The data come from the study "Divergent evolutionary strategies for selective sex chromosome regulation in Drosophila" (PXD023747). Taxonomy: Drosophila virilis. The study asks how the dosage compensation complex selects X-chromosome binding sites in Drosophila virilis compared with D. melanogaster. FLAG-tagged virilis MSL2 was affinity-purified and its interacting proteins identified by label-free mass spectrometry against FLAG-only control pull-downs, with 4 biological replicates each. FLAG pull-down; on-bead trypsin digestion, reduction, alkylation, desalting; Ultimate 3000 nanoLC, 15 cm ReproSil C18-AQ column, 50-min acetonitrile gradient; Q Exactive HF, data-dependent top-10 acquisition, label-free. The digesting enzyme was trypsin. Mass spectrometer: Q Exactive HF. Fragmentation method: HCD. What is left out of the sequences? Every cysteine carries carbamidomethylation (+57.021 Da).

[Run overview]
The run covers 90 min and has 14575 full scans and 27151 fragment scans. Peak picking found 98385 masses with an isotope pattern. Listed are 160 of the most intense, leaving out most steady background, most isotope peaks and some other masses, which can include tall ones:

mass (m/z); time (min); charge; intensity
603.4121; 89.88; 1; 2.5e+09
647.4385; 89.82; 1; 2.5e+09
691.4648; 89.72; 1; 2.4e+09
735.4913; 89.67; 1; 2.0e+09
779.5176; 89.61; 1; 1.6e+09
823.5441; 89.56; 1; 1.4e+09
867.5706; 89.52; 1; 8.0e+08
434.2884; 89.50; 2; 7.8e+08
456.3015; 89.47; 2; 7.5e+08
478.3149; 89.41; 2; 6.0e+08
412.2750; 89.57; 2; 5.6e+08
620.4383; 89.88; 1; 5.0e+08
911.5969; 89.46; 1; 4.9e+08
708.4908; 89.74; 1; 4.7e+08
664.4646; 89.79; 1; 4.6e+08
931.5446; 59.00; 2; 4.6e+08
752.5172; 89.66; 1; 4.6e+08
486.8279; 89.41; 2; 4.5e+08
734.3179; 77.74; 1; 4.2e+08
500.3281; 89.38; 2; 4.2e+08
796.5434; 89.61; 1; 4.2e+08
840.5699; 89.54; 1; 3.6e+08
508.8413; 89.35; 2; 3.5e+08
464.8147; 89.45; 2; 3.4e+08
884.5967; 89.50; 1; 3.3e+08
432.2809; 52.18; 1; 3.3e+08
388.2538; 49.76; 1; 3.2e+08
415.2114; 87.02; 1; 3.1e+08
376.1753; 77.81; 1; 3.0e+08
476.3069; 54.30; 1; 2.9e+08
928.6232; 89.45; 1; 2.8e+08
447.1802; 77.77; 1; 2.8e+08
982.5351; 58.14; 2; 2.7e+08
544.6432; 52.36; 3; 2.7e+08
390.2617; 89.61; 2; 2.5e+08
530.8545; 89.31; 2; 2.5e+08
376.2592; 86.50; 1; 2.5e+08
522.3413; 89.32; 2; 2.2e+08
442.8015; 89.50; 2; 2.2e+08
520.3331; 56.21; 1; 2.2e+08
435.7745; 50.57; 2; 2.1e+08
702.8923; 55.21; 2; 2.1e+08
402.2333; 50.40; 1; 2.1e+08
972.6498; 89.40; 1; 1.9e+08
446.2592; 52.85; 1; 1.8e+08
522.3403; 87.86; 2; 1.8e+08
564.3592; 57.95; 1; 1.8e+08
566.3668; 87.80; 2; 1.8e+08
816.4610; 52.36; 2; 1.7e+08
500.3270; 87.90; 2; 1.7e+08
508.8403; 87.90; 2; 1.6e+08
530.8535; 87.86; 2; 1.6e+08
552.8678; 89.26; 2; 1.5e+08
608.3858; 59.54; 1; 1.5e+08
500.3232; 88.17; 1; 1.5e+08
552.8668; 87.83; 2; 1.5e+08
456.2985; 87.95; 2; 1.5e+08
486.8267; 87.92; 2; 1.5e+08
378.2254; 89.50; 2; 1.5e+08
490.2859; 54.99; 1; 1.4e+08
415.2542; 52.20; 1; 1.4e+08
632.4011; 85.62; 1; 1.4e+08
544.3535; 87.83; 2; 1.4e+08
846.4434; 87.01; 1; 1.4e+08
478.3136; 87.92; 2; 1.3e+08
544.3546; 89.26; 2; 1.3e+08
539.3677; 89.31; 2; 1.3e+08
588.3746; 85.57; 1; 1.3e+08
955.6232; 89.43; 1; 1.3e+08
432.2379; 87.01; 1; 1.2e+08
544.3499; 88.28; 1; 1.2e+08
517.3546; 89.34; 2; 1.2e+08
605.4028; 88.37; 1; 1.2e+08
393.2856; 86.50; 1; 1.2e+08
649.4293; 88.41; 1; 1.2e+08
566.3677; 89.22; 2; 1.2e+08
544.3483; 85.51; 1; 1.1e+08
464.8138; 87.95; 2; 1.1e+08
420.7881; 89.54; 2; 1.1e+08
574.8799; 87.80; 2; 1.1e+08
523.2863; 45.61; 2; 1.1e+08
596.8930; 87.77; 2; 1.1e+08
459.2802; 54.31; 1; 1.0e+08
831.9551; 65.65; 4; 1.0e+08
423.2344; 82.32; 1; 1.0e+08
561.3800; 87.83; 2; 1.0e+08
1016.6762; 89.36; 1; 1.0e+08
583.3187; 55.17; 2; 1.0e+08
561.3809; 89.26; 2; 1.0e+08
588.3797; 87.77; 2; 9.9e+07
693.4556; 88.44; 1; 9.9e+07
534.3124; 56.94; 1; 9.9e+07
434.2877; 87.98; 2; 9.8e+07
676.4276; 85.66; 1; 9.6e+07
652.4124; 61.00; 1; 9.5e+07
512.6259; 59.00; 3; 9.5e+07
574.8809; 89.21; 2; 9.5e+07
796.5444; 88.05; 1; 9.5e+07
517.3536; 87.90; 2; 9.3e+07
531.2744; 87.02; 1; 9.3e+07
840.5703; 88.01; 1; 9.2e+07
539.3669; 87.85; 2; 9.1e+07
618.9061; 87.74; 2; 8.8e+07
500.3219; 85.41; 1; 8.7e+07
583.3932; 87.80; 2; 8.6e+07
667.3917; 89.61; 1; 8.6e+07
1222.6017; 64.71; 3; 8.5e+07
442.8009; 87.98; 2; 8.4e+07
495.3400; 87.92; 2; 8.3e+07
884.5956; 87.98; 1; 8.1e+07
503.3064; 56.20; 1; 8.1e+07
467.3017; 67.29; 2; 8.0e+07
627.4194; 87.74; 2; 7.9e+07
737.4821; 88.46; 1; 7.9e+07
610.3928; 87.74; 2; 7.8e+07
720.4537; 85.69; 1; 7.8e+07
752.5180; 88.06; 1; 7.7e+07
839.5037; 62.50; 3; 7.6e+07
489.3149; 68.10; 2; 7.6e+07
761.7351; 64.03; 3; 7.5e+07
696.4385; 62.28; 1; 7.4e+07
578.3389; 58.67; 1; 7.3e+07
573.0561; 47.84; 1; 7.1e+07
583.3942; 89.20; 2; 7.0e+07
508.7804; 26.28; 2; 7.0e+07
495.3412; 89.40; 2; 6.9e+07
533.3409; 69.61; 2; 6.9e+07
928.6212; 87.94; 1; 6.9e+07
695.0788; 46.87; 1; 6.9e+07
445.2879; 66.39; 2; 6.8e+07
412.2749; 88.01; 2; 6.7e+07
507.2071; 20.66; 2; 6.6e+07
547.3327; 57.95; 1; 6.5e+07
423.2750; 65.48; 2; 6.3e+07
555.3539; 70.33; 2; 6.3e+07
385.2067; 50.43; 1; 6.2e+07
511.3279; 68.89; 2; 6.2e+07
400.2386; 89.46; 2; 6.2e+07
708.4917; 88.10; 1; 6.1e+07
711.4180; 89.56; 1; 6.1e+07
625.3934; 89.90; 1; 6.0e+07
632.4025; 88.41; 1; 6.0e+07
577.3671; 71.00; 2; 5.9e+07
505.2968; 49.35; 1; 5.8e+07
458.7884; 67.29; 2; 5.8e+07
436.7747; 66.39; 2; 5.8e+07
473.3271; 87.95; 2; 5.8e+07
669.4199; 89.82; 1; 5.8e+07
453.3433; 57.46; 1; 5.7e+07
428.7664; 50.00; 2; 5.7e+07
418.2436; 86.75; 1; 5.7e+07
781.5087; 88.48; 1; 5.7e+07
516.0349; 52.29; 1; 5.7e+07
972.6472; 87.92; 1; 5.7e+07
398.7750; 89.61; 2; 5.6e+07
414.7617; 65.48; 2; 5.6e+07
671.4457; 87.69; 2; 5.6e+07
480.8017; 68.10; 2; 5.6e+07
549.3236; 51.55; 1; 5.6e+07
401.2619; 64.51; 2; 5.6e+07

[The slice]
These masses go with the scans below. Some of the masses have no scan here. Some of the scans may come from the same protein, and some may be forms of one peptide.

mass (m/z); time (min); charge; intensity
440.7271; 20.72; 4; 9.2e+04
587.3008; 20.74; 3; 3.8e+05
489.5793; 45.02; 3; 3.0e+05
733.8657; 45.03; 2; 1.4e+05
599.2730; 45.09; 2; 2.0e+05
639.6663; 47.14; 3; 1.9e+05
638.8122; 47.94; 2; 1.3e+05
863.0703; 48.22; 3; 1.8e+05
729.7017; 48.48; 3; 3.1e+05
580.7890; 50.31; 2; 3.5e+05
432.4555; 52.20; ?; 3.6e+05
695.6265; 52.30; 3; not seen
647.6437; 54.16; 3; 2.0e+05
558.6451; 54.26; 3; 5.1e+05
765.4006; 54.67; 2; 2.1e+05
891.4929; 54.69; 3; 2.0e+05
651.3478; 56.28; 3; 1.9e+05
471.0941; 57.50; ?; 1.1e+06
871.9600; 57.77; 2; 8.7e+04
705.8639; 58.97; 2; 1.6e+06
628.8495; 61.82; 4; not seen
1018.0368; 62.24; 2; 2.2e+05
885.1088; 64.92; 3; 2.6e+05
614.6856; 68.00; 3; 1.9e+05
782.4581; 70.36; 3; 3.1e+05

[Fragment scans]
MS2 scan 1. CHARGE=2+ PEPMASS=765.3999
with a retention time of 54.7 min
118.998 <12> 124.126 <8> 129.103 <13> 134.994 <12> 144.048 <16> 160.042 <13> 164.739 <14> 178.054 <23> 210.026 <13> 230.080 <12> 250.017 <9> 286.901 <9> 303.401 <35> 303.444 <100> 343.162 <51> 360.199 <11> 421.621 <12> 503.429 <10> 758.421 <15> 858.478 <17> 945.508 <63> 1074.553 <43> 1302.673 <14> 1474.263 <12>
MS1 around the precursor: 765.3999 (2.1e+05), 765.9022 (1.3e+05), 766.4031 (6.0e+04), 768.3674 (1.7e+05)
Potential peptides:
  INDLESTNAVLNAR: 90%
Protein: Lamin Dm0 (Dvir\GJ19583, B4LU12)
Marked peaks:
343.162 b3
360.199 y3
858.478 y8
945.508 y9
1074.553 y10
1302.673 y12

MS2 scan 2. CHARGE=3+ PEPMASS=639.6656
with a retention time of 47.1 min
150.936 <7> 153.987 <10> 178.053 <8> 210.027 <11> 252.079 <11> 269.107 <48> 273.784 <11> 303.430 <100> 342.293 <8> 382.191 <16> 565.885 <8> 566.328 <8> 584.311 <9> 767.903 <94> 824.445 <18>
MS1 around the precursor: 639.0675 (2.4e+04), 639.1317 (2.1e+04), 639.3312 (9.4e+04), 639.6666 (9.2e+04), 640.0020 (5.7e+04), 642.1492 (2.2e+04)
Potential peptides:
  MHIPYREEKNLTGTAR selected as M+1: 60%
  another sequence or form: 40%
Protein: non-specific serine/threonine protein kinase (Dvir\GJ15665, B4MAH7), if the peptide is right
Marked peaks:
269.107 b2
382.191 b3
767.903 y13++
824.445 y14++

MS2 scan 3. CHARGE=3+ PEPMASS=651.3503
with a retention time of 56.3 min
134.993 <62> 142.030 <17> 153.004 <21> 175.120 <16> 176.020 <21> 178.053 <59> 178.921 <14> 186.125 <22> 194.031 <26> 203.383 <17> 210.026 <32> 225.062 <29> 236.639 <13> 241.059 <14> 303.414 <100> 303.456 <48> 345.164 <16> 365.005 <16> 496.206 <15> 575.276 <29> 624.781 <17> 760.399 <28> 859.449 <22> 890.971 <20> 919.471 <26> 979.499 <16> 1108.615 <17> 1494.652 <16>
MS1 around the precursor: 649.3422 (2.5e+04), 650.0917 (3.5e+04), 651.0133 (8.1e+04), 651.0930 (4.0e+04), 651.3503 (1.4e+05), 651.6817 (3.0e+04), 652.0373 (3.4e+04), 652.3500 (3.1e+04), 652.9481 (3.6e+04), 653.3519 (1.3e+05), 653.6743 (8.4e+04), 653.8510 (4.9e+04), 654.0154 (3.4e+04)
Potential peptides:
  IGSAEAHAIELVGKAEAER selected as M+1: 90%
Protein: Uncharacterized protein, isoform A (Dvir\GJ16615, B4M8E7)
Marked peaks:
175.120 y1
575.276 y5
760.399 y7
859.449 y8
890.971 y17++
919.471 y18++
979.499 b10

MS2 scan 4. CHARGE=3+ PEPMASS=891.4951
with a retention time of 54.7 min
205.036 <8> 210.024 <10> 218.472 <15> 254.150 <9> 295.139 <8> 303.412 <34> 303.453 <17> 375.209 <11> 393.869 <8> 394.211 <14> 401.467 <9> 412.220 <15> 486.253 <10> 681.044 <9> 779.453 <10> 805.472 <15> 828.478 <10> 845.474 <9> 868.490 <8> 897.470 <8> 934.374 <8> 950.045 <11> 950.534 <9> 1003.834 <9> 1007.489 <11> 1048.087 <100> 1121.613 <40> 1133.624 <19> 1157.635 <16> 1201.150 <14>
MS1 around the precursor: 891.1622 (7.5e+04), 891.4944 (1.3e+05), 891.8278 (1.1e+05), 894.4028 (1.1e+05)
Potential peptides: no reliable match

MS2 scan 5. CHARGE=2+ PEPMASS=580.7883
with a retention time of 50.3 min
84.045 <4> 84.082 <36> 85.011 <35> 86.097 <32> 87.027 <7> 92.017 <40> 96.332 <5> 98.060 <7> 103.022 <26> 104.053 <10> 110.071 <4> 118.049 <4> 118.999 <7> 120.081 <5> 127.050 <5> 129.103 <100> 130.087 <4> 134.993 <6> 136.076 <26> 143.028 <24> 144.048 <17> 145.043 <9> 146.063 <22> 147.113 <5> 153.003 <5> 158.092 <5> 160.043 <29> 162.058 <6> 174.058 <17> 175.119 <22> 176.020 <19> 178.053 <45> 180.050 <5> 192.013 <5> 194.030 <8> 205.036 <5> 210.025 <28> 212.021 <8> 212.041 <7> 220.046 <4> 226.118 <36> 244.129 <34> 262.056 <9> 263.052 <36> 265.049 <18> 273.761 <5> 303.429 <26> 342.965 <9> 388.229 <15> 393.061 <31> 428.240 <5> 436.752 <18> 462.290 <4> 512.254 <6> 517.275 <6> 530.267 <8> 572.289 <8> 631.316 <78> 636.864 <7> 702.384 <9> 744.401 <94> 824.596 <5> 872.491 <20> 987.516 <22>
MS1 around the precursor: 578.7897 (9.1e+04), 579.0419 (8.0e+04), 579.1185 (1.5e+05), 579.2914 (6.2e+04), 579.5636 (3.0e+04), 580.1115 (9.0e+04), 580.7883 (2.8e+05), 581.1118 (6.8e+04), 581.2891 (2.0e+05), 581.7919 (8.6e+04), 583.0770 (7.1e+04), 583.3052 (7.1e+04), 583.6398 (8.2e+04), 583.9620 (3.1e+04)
Potential peptides:
  (ac)-MDKLNENVR: 99%
Protein: Signal recognition particle receptor subunit beta (Dvir\GJ12305, B4LEM4)
Marked peaks:
84.045 imm E-H2O
84.082 imm K-NH3
86.097 imm L/I
104.053 imm M
146.063 a1
158.092 y1-NH3
174.058 b1
175.119 y1
388.229 y3
428.240 y7-NH3++
436.752 y7++
512.254 b4-H2O
517.275 y4
530.267 b4
631.316 y5
744.401 y6
872.491 y7
987.516 y8

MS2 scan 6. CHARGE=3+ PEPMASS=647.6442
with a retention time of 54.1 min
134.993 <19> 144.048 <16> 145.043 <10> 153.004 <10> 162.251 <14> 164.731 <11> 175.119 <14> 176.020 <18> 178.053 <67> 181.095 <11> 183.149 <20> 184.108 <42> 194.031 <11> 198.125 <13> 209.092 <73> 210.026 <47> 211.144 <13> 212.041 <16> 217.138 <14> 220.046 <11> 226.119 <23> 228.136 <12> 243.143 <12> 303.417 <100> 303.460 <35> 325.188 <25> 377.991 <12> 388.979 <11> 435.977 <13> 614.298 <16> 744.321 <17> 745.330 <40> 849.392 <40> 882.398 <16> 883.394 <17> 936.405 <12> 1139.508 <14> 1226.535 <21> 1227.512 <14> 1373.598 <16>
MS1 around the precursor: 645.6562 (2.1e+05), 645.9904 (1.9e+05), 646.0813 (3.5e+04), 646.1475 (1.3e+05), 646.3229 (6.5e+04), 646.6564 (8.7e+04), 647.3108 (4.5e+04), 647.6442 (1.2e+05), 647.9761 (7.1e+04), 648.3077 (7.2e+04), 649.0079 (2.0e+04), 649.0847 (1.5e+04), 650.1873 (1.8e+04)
Potential peptides:
  NKPLNFSQEHMEYFR selected as M+1: 99%
Protein: Ubiquitin-like protease family profile domain-containing protein (Dvir\GJ18697, B4M293)
Marked peaks:
175.119 y1
226.119 b2-NH3
243.143 b2
325.188 internal PLN
614.298 y4
744.321 y11++
745.330 y5
849.392 y13++
882.398 y6
883.394 b14++
1139.508 y8
1226.535 y9
1373.598 y10

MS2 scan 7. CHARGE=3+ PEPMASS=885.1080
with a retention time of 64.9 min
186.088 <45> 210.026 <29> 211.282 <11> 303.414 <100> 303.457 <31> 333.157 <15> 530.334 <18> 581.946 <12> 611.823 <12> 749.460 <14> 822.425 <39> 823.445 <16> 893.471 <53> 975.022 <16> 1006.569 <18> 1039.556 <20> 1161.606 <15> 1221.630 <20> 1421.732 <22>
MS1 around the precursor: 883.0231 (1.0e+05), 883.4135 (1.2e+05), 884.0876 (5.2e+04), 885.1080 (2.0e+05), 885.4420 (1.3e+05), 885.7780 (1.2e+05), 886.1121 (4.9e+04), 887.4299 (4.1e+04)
Potential peptides:
  ANFDQEINTAKAESQLAYELQAAK: 90%
Protein: Uncharacterized protein, isoform A (Dvir\GJ16615, B4M8E7)
Marked peaks:
186.088 b2
333.157 b3
530.334 y5
822.425 y7
893.471 y8
975.022 y18++
1006.569 y9
1039.556 y19++
1221.630 y11
1421.732 y13

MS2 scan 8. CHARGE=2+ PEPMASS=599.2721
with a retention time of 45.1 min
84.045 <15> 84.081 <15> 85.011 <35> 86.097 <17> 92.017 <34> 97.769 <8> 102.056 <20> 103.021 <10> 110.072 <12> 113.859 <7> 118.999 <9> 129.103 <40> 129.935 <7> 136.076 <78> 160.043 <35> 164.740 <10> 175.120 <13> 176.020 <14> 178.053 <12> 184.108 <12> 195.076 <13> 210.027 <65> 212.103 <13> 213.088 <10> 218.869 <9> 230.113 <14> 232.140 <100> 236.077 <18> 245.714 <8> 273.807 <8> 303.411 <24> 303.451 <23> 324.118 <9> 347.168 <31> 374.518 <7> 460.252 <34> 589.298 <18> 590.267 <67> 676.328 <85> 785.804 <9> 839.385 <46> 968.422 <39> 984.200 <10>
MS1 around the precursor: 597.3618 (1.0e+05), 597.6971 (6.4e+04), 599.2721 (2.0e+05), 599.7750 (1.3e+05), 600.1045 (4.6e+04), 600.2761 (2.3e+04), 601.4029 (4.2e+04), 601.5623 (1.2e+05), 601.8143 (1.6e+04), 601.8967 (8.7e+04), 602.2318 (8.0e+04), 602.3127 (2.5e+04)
Potential peptides:
  QTEYSEIDGR: 99%
Protein: Lamin Dm0 (Dvir\GJ19583, B4LU12)
Marked peaks:
84.045 imm E-H2O
86.097 imm L/I
102.056 imm E
136.076 imm Y
175.120 y1
212.103 b2-H2O
213.088 b2-NH3
230.113 b2
232.140 y2
347.168 y3
460.252 y4
589.298 y5
590.267 precursor-H2O++
676.328 y6
839.385 y7
968.422 y8

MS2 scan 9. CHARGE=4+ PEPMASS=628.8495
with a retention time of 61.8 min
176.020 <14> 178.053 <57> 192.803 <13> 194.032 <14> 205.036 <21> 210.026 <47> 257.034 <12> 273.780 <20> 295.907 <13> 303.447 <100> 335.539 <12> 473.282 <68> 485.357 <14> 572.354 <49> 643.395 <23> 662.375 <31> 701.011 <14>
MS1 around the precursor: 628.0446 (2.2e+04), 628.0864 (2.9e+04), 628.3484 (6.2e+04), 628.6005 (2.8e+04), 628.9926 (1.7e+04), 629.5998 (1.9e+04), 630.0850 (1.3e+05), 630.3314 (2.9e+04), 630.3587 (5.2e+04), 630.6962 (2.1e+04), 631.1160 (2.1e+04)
Potential peptides:
  IRIDGLNAKINDLESTNAVLNAR selected as M+2: 60%
  another sequence or form: 40%
Protein: Lamin Dm0 (Dvir\GJ19583, B4LU12), if the peptide is right
Marked peaks:
473.282 y4
572.354 y5
643.395 y6
662.375 b12++

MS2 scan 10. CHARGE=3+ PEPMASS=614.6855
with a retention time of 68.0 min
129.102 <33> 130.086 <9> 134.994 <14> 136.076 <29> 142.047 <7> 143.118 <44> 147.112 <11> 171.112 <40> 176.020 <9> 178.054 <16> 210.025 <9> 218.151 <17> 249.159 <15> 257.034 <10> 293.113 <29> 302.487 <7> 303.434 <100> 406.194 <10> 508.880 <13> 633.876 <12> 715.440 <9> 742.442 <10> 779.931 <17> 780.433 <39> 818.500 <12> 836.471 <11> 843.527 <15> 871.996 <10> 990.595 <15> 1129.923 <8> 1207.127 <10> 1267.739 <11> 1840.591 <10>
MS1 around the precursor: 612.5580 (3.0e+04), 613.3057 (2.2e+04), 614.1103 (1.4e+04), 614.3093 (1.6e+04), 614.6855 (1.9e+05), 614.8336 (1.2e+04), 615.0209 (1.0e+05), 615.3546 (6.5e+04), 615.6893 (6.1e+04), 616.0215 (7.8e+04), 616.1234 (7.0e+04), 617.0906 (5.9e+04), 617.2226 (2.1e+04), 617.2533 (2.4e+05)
Potential peptides:
  VAIYEYLFKEGVIVAK: 99%
Protein: Plectin/eS10 N-terminal domain-containing protein (Dvir\GJ15969, B4MAS4)
Marked peaks:
129.102 y1-H2O
130.086 y1-NH3
136.076 imm Y
143.118 a2
147.112 y1
171.112 b2
218.151 y2
633.876 y11++
715.440 y7
779.931 y13++
836.471 y14++
843.527 y8
871.996 y15++
990.595 y9

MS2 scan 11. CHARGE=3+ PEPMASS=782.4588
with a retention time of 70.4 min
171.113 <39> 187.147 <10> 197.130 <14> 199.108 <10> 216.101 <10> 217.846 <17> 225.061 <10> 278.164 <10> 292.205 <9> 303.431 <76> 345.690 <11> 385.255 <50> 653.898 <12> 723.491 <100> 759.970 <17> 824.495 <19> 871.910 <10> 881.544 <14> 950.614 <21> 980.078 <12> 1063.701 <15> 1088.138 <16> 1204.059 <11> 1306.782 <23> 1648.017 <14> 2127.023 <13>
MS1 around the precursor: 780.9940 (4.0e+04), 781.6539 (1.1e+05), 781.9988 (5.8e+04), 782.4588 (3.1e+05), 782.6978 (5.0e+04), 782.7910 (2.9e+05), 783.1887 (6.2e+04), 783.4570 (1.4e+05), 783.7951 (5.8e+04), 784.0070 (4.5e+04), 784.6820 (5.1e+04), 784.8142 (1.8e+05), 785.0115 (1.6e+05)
Potential peptides:
  GIAGANTLELVDQLNLPIKPIR: 90%
Protein: Protoporphyrinogen oxidase (Dvir\GJ23564, B4LW33)
Marked peaks:
171.113 b2
385.255 y3
653.898 y11++
723.491 y6
759.970 y13++
824.495 y14++
950.614 y8
980.078 y17-NH3++
1063.701 y9
1088.138 y20++
1306.782 y11

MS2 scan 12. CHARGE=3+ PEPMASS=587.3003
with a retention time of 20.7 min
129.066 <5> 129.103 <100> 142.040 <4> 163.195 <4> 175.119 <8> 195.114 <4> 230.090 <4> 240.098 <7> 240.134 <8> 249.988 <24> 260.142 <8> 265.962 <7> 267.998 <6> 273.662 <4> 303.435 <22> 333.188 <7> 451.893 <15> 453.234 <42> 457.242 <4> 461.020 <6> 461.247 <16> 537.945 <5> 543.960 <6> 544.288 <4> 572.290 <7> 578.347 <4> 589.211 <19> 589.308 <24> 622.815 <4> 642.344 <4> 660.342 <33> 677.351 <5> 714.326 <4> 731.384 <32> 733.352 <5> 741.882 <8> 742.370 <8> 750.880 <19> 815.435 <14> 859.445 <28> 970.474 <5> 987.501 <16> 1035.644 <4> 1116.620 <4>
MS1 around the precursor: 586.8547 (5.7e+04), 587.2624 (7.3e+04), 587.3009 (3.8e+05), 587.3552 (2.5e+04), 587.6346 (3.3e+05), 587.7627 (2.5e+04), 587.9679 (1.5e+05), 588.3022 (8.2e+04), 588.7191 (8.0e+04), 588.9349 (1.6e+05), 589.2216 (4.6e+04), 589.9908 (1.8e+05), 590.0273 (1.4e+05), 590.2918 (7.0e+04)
Potential peptides:
  MKEQQKQQAAQQASR: 99%
Protein: Uncharacterized protein (Dvir\GJ16438, B4M7J3)
Marked peaks:
175.119 y1
260.142 b2
333.188 y3
461.247 y4
572.290 y5-NH3
589.308 y5
642.344 y6-H2O
660.342 y6
677.351 y12-H2O++
731.384 y7
741.882 y13-H2O++
742.370 y13-NH3++
750.880 y13++
859.445 y8
970.474 y9-NH3
987.501 y9

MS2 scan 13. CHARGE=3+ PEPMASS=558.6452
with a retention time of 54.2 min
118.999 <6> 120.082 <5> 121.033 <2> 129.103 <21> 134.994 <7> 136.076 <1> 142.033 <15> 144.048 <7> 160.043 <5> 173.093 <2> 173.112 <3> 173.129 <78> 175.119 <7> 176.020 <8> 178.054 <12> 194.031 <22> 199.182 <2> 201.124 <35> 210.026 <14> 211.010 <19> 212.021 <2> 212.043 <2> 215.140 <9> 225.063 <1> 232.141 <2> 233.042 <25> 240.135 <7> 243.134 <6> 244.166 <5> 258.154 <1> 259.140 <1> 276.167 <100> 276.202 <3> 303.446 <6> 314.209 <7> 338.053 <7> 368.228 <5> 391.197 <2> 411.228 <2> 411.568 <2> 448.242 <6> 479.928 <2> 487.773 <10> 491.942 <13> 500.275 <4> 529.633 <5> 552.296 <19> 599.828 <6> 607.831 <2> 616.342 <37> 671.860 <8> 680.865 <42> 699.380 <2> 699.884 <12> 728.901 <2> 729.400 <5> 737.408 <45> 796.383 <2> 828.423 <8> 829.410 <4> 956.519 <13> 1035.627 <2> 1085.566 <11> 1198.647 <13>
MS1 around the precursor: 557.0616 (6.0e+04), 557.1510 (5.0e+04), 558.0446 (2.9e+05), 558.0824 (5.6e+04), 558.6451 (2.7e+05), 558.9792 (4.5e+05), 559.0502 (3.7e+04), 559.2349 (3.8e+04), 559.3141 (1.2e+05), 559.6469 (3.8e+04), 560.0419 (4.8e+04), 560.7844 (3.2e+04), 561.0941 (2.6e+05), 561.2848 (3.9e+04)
Potential peptides:
  SLLEKEINTVRDTR: 99%
Protein: Signal recognition particle receptor subunit beta (Dvir\GJ12305, B4LEM4)
Marked peaks:
173.129 a2
175.119 y1
201.124 b2
215.140 internal LE-CO
243.134 internal LE
258.154 y2-H2O
259.140 y2-NH3
276.167 y2
314.209 b3
391.197 y3
487.773 y8++
491.942 y12+++
500.275 internal LEKE
529.633 y13+++
552.296 y9++
607.831 y10-NH3++
616.342 y10++
671.860 y11-H2O++
680.865 y11++
699.884 b12++
729.400 y6-H2O
737.408 y12++
1085.566 y9-H2O

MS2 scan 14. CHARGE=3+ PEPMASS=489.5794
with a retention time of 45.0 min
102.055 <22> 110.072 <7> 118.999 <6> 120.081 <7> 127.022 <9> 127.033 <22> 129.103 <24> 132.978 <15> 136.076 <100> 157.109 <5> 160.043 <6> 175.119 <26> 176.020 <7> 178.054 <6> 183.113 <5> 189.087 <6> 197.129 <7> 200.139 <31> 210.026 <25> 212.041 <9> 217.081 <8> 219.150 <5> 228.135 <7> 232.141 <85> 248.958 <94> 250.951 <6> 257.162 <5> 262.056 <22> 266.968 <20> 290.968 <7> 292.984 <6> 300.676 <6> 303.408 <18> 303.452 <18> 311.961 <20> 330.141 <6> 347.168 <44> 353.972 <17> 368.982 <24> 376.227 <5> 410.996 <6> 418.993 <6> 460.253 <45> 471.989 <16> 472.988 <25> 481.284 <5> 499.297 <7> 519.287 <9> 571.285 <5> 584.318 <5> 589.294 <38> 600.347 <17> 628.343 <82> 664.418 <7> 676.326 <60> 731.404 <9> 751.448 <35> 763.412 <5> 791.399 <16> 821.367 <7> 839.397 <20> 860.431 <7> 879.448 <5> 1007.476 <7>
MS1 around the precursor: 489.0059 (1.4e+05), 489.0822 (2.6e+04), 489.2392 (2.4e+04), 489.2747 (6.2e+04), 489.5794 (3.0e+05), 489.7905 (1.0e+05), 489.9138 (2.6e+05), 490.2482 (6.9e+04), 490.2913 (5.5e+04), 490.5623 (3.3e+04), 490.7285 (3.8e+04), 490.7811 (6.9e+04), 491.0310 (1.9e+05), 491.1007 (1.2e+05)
Relative to scan 8, the neutral mass is about 269.19 Da heavier. Recurring here: that scan's y1, y2, y3, y4, y5, y6 and y7. Shifted by that mass: that scan's b2 to 499.297 (b4 here).
Potential peptides:
  IRQTEYSEIDGR: 99%
Protein: Lamin Dm0 (Dvir\GJ19583, B4LU12)
Marked peaks:
102.055 imm E
136.076 imm Y
157.109 y1-H2O
175.119 y1
189.087 internal SE-CO
217.081 internal SE
232.141 y2
330.141 y3-NH3
347.168 y3
460.253 y4
481.284 b4-H2O
499.297 b4
571.285 y5-H2O
589.294 y5
600.347 a5
628.343 b5
676.326 y6
763.412 a6
791.399 b6
839.397 y7
860.431 b7-H2O
1007.476 b8

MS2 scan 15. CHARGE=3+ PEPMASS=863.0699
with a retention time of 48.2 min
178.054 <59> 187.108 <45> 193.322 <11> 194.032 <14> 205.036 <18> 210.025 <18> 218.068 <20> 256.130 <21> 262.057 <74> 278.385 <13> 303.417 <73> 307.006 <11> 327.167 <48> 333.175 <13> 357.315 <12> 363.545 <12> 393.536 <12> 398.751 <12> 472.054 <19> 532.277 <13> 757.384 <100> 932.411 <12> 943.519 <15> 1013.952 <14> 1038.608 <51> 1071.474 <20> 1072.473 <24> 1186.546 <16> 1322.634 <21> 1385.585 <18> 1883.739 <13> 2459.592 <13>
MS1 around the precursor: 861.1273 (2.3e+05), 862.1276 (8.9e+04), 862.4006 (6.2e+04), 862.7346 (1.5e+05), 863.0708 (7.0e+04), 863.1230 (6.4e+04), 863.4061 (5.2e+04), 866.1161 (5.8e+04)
Potential peptides:
  SVSAVDGNEQLYHQQGDPQQAGEK selected as M+2: 90%
Protein: Lamin Dm0 (Dvir\GJ19583, B4LU12)
Marked peaks:
187.108 b2
256.130 b3-H2O
327.167 b4-H2O
333.175 y3
532.277 y5
757.384 y7
1013.952 y18++
1071.474 y19++
1322.634 y12

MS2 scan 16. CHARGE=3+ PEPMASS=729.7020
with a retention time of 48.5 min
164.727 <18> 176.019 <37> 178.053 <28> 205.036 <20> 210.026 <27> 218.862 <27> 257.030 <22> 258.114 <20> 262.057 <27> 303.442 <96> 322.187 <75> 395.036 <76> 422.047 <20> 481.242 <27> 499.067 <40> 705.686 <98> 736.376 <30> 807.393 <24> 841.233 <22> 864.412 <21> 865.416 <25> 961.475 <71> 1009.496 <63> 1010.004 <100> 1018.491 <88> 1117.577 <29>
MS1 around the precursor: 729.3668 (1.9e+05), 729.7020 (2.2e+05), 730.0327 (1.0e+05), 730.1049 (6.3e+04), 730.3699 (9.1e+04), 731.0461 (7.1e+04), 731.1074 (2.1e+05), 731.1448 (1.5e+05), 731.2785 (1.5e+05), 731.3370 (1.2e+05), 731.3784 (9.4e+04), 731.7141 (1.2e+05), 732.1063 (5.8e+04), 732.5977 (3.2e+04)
Potential peptides:
  APGGSGVDKKGDVGPGAGEVEFR selected as M+1: 90%
Protein: Plectin/eS10 N-terminal domain-containing protein (Dvir\GJ15969, B4MAS4)
Marked peaks:
322.187 y2
481.242 y9++
705.686 y22+++
736.376 y6
807.393 y7
864.412 y8
865.416 y8 M+1
961.475 y9
1009.496 y21++
1010.004 y21++ M+1
1018.491 y10
1117.577 y11

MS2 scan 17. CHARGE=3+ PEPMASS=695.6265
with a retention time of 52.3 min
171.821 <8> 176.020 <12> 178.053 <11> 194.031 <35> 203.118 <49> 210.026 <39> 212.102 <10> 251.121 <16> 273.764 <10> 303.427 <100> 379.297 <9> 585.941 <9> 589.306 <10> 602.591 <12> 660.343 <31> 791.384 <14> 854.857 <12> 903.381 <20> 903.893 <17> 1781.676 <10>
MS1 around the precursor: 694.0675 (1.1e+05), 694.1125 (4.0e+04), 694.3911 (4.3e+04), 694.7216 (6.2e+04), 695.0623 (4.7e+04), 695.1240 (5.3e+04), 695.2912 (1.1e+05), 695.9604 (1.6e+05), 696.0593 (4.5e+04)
Potential peptides:
  FMPNDADDYSHMATANQR selected as M+1: 90%
Protein: Ubiquitin-like protease family profile domain-containing protein (Dvir\GJ18697, B4M293)
Marked peaks:
251.121 a2
589.306 y5
602.591 y16+++
660.343 y6
791.384 y7
854.857 y15++
903.381 y16++

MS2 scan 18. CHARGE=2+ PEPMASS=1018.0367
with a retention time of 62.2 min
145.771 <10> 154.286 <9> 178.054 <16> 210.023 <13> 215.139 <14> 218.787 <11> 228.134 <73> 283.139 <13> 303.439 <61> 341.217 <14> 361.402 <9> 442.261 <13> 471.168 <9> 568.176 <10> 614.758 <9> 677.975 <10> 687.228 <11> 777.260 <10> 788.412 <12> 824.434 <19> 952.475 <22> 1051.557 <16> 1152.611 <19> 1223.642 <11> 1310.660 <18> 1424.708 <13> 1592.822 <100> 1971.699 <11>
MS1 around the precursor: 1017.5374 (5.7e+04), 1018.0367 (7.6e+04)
Potential peptides:
  LNITPANSATVQSFSQSLR selected as M+1: 99%
Protein: Lamin Dm0 (Dvir\GJ19583, B4LU12)
Marked peaks:
215.139 internal IT
228.134 b2
283.139 internal PAN
341.217 b3
442.261 b4
824.434 y7
952.475 y8
1051.557 y9
1152.611 y10
1223.642 y11
1310.660 y12
1424.708 y13
1592.822 y15

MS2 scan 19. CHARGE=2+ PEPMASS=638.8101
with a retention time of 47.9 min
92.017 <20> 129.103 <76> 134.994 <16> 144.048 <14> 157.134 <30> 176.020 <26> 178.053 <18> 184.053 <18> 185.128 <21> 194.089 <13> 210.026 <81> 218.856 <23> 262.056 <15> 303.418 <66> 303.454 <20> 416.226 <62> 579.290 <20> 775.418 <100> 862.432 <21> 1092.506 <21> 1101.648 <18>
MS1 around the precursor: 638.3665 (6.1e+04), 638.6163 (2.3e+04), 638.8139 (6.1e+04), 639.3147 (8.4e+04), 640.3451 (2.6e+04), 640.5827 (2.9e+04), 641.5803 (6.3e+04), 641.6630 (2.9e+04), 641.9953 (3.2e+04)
Potential peptides:
  LADDSPVYPSGR: 90%
Protein: Uncharacterized protein, isoform A (Dvir\GJ12844, B4LBQ8)
Marked peaks:
157.134 a2
185.128 b2
416.226 y4
579.290 y5
775.418 y7
862.432 y8
1092.506 y10

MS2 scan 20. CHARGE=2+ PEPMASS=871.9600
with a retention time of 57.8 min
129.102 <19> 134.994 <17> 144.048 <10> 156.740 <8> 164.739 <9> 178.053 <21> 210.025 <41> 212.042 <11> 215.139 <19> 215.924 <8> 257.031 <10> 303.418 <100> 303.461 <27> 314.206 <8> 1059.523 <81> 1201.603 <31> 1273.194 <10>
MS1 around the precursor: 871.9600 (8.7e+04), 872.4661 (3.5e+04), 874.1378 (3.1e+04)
Potential peptides:
  TIVVEAAPNVENPSFR: 85%
  another sequence or form: 15%
Protein: Myosin-IA (Dvir\GJ10423, B4LTG9)
Marked peaks:
215.139 b2
314.206 b3
1059.523 y9
1201.603 y11

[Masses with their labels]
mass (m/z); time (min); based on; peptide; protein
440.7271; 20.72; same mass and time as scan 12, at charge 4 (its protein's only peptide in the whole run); MKEQQKQQAAQQASR; Uncharacterized protein (B4M7J3) (rests on one peptide)
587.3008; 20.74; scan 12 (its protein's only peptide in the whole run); MKEQQKQQAAQQASR; Uncharacterized protein (B4M7J3) (rests on one peptide)
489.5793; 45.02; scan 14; IRQTEYSEIDGR; Lamin Dm0 (B4LU12)
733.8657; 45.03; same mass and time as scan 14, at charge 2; IRQTEYSEIDGR; Lamin Dm0 (B4LU12)
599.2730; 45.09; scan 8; QTEYSEIDGR; Lamin Dm0 (B4LU12)
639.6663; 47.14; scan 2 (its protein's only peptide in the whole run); MHIPYREEKNLTGTAR selected as M+1 (uncertain); non-specific serine/threonine protein kinase (B4MAH7), if the peptide is right (rests on one peptide)
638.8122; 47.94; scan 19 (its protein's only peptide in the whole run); LADDSPVYPSGR; Uncharacterized protein, isoform A (B4LBQ8) (rests on one peptide)
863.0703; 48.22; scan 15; SVSAVDGNEQLYHQQGDPQQAGEK selected as M+2; Lamin Dm0 (B4LU12)
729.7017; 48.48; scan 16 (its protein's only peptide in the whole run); APGGSGVDKKGDVGPGAGEVEFR selected as M+1; Plectin/eS10 N-terminal domain-containing protein (B4MAS4) (rests on one peptide)
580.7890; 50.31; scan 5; (ac)-MDKLNENVR; Signal recognition particle receptor subunit beta (B4LEM4)
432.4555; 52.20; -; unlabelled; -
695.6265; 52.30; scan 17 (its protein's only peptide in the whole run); FMPNDADDYSHMATANQR selected as M+1; Ubiquitin-like protease family profile domain-containing protein (B4M293) (rests on one peptide)
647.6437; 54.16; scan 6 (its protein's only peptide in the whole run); NKPLNFSQEHMEYFR selected as M+1; Ubiquitin-like protease family profile domain-containing protein (B4M293) (rests on one peptide)
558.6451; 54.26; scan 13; SLLEKEINTVRDTR; Signal recognition particle receptor subunit beta (B4LEM4)
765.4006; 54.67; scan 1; INDLESTNAVLNAR; Lamin Dm0 (B4LU12)
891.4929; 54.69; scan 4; unlabelled; -
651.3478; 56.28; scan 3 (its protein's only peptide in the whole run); IGSAEAHAIELVGKAEAER selected as M+1; Uncharacterized protein, isoform A (B4M8E7) (rests on one peptide)
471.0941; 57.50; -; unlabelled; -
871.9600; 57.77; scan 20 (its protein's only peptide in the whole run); TIVVEAAPNVENPSFR; Myosin-IA (B4LTG9) (rests on one peptide)
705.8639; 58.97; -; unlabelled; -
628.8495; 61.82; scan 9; IRIDGLNAKINDLESTNAVLNAR selected as M+2 (uncertain); Lamin Dm0 (B4LU12), if the peptide is right
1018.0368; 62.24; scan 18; LNITPANSATVQSFSQSLR selected as M+1; Lamin Dm0 (B4LU12)
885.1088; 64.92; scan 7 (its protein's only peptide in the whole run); ANFDQEINTAKAESQLAYELQAAK; Uncharacterized protein, isoform A (B4M8E7) (rests on one peptide)
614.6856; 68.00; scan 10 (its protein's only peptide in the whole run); VAIYEYLFKEGVIVAK; Plectin/eS10 N-terminal domain-containing protein (B4MAS4) (rests on one peptide)
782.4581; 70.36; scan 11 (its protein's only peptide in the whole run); GIAGANTLELVDQLNLPIKPIR; Protoporphyrinogen oxidase (B4LW33) (rests on one peptide)

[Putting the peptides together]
- Scans 1, 8, 14, 15 and 18: 5 peptides of Lamin Dm0 (Dvir\GJ19583, B4LU12). These scans cover residues 247-258, 332-345, 413-431 and 596-619 of its 623 residues. Scan 9 may belong here too.
- Scans 3 and 7: 2 peptides of Uncharacterized protein, isoform A (Dvir\GJ16615, B4M8E7). These scans cover residues 204-227 and 302-320 of its 405 residues.
- Scans 5 and 13: 2 peptides of Signal recognition particle receptor subunit beta (Dvir\GJ12305, B4LEM4). These scans cover residues 1-9 and 174-187 of its 244 residues.
- Scans 6 and 17: 2 peptides of Ubiquitin-like protease family profile domain-containing protein (Dvir\GJ18697, B4M293). These scans cover residues 307-324 and 902-916 of its 930 residues.
- Scans 10 and 16: 2 peptides of Plectin/eS10 N-terminal domain-containing protein (Dvir\GJ15969, B4MAS4). These scans cover residues 9-24 and 129-151 of its 160 residues.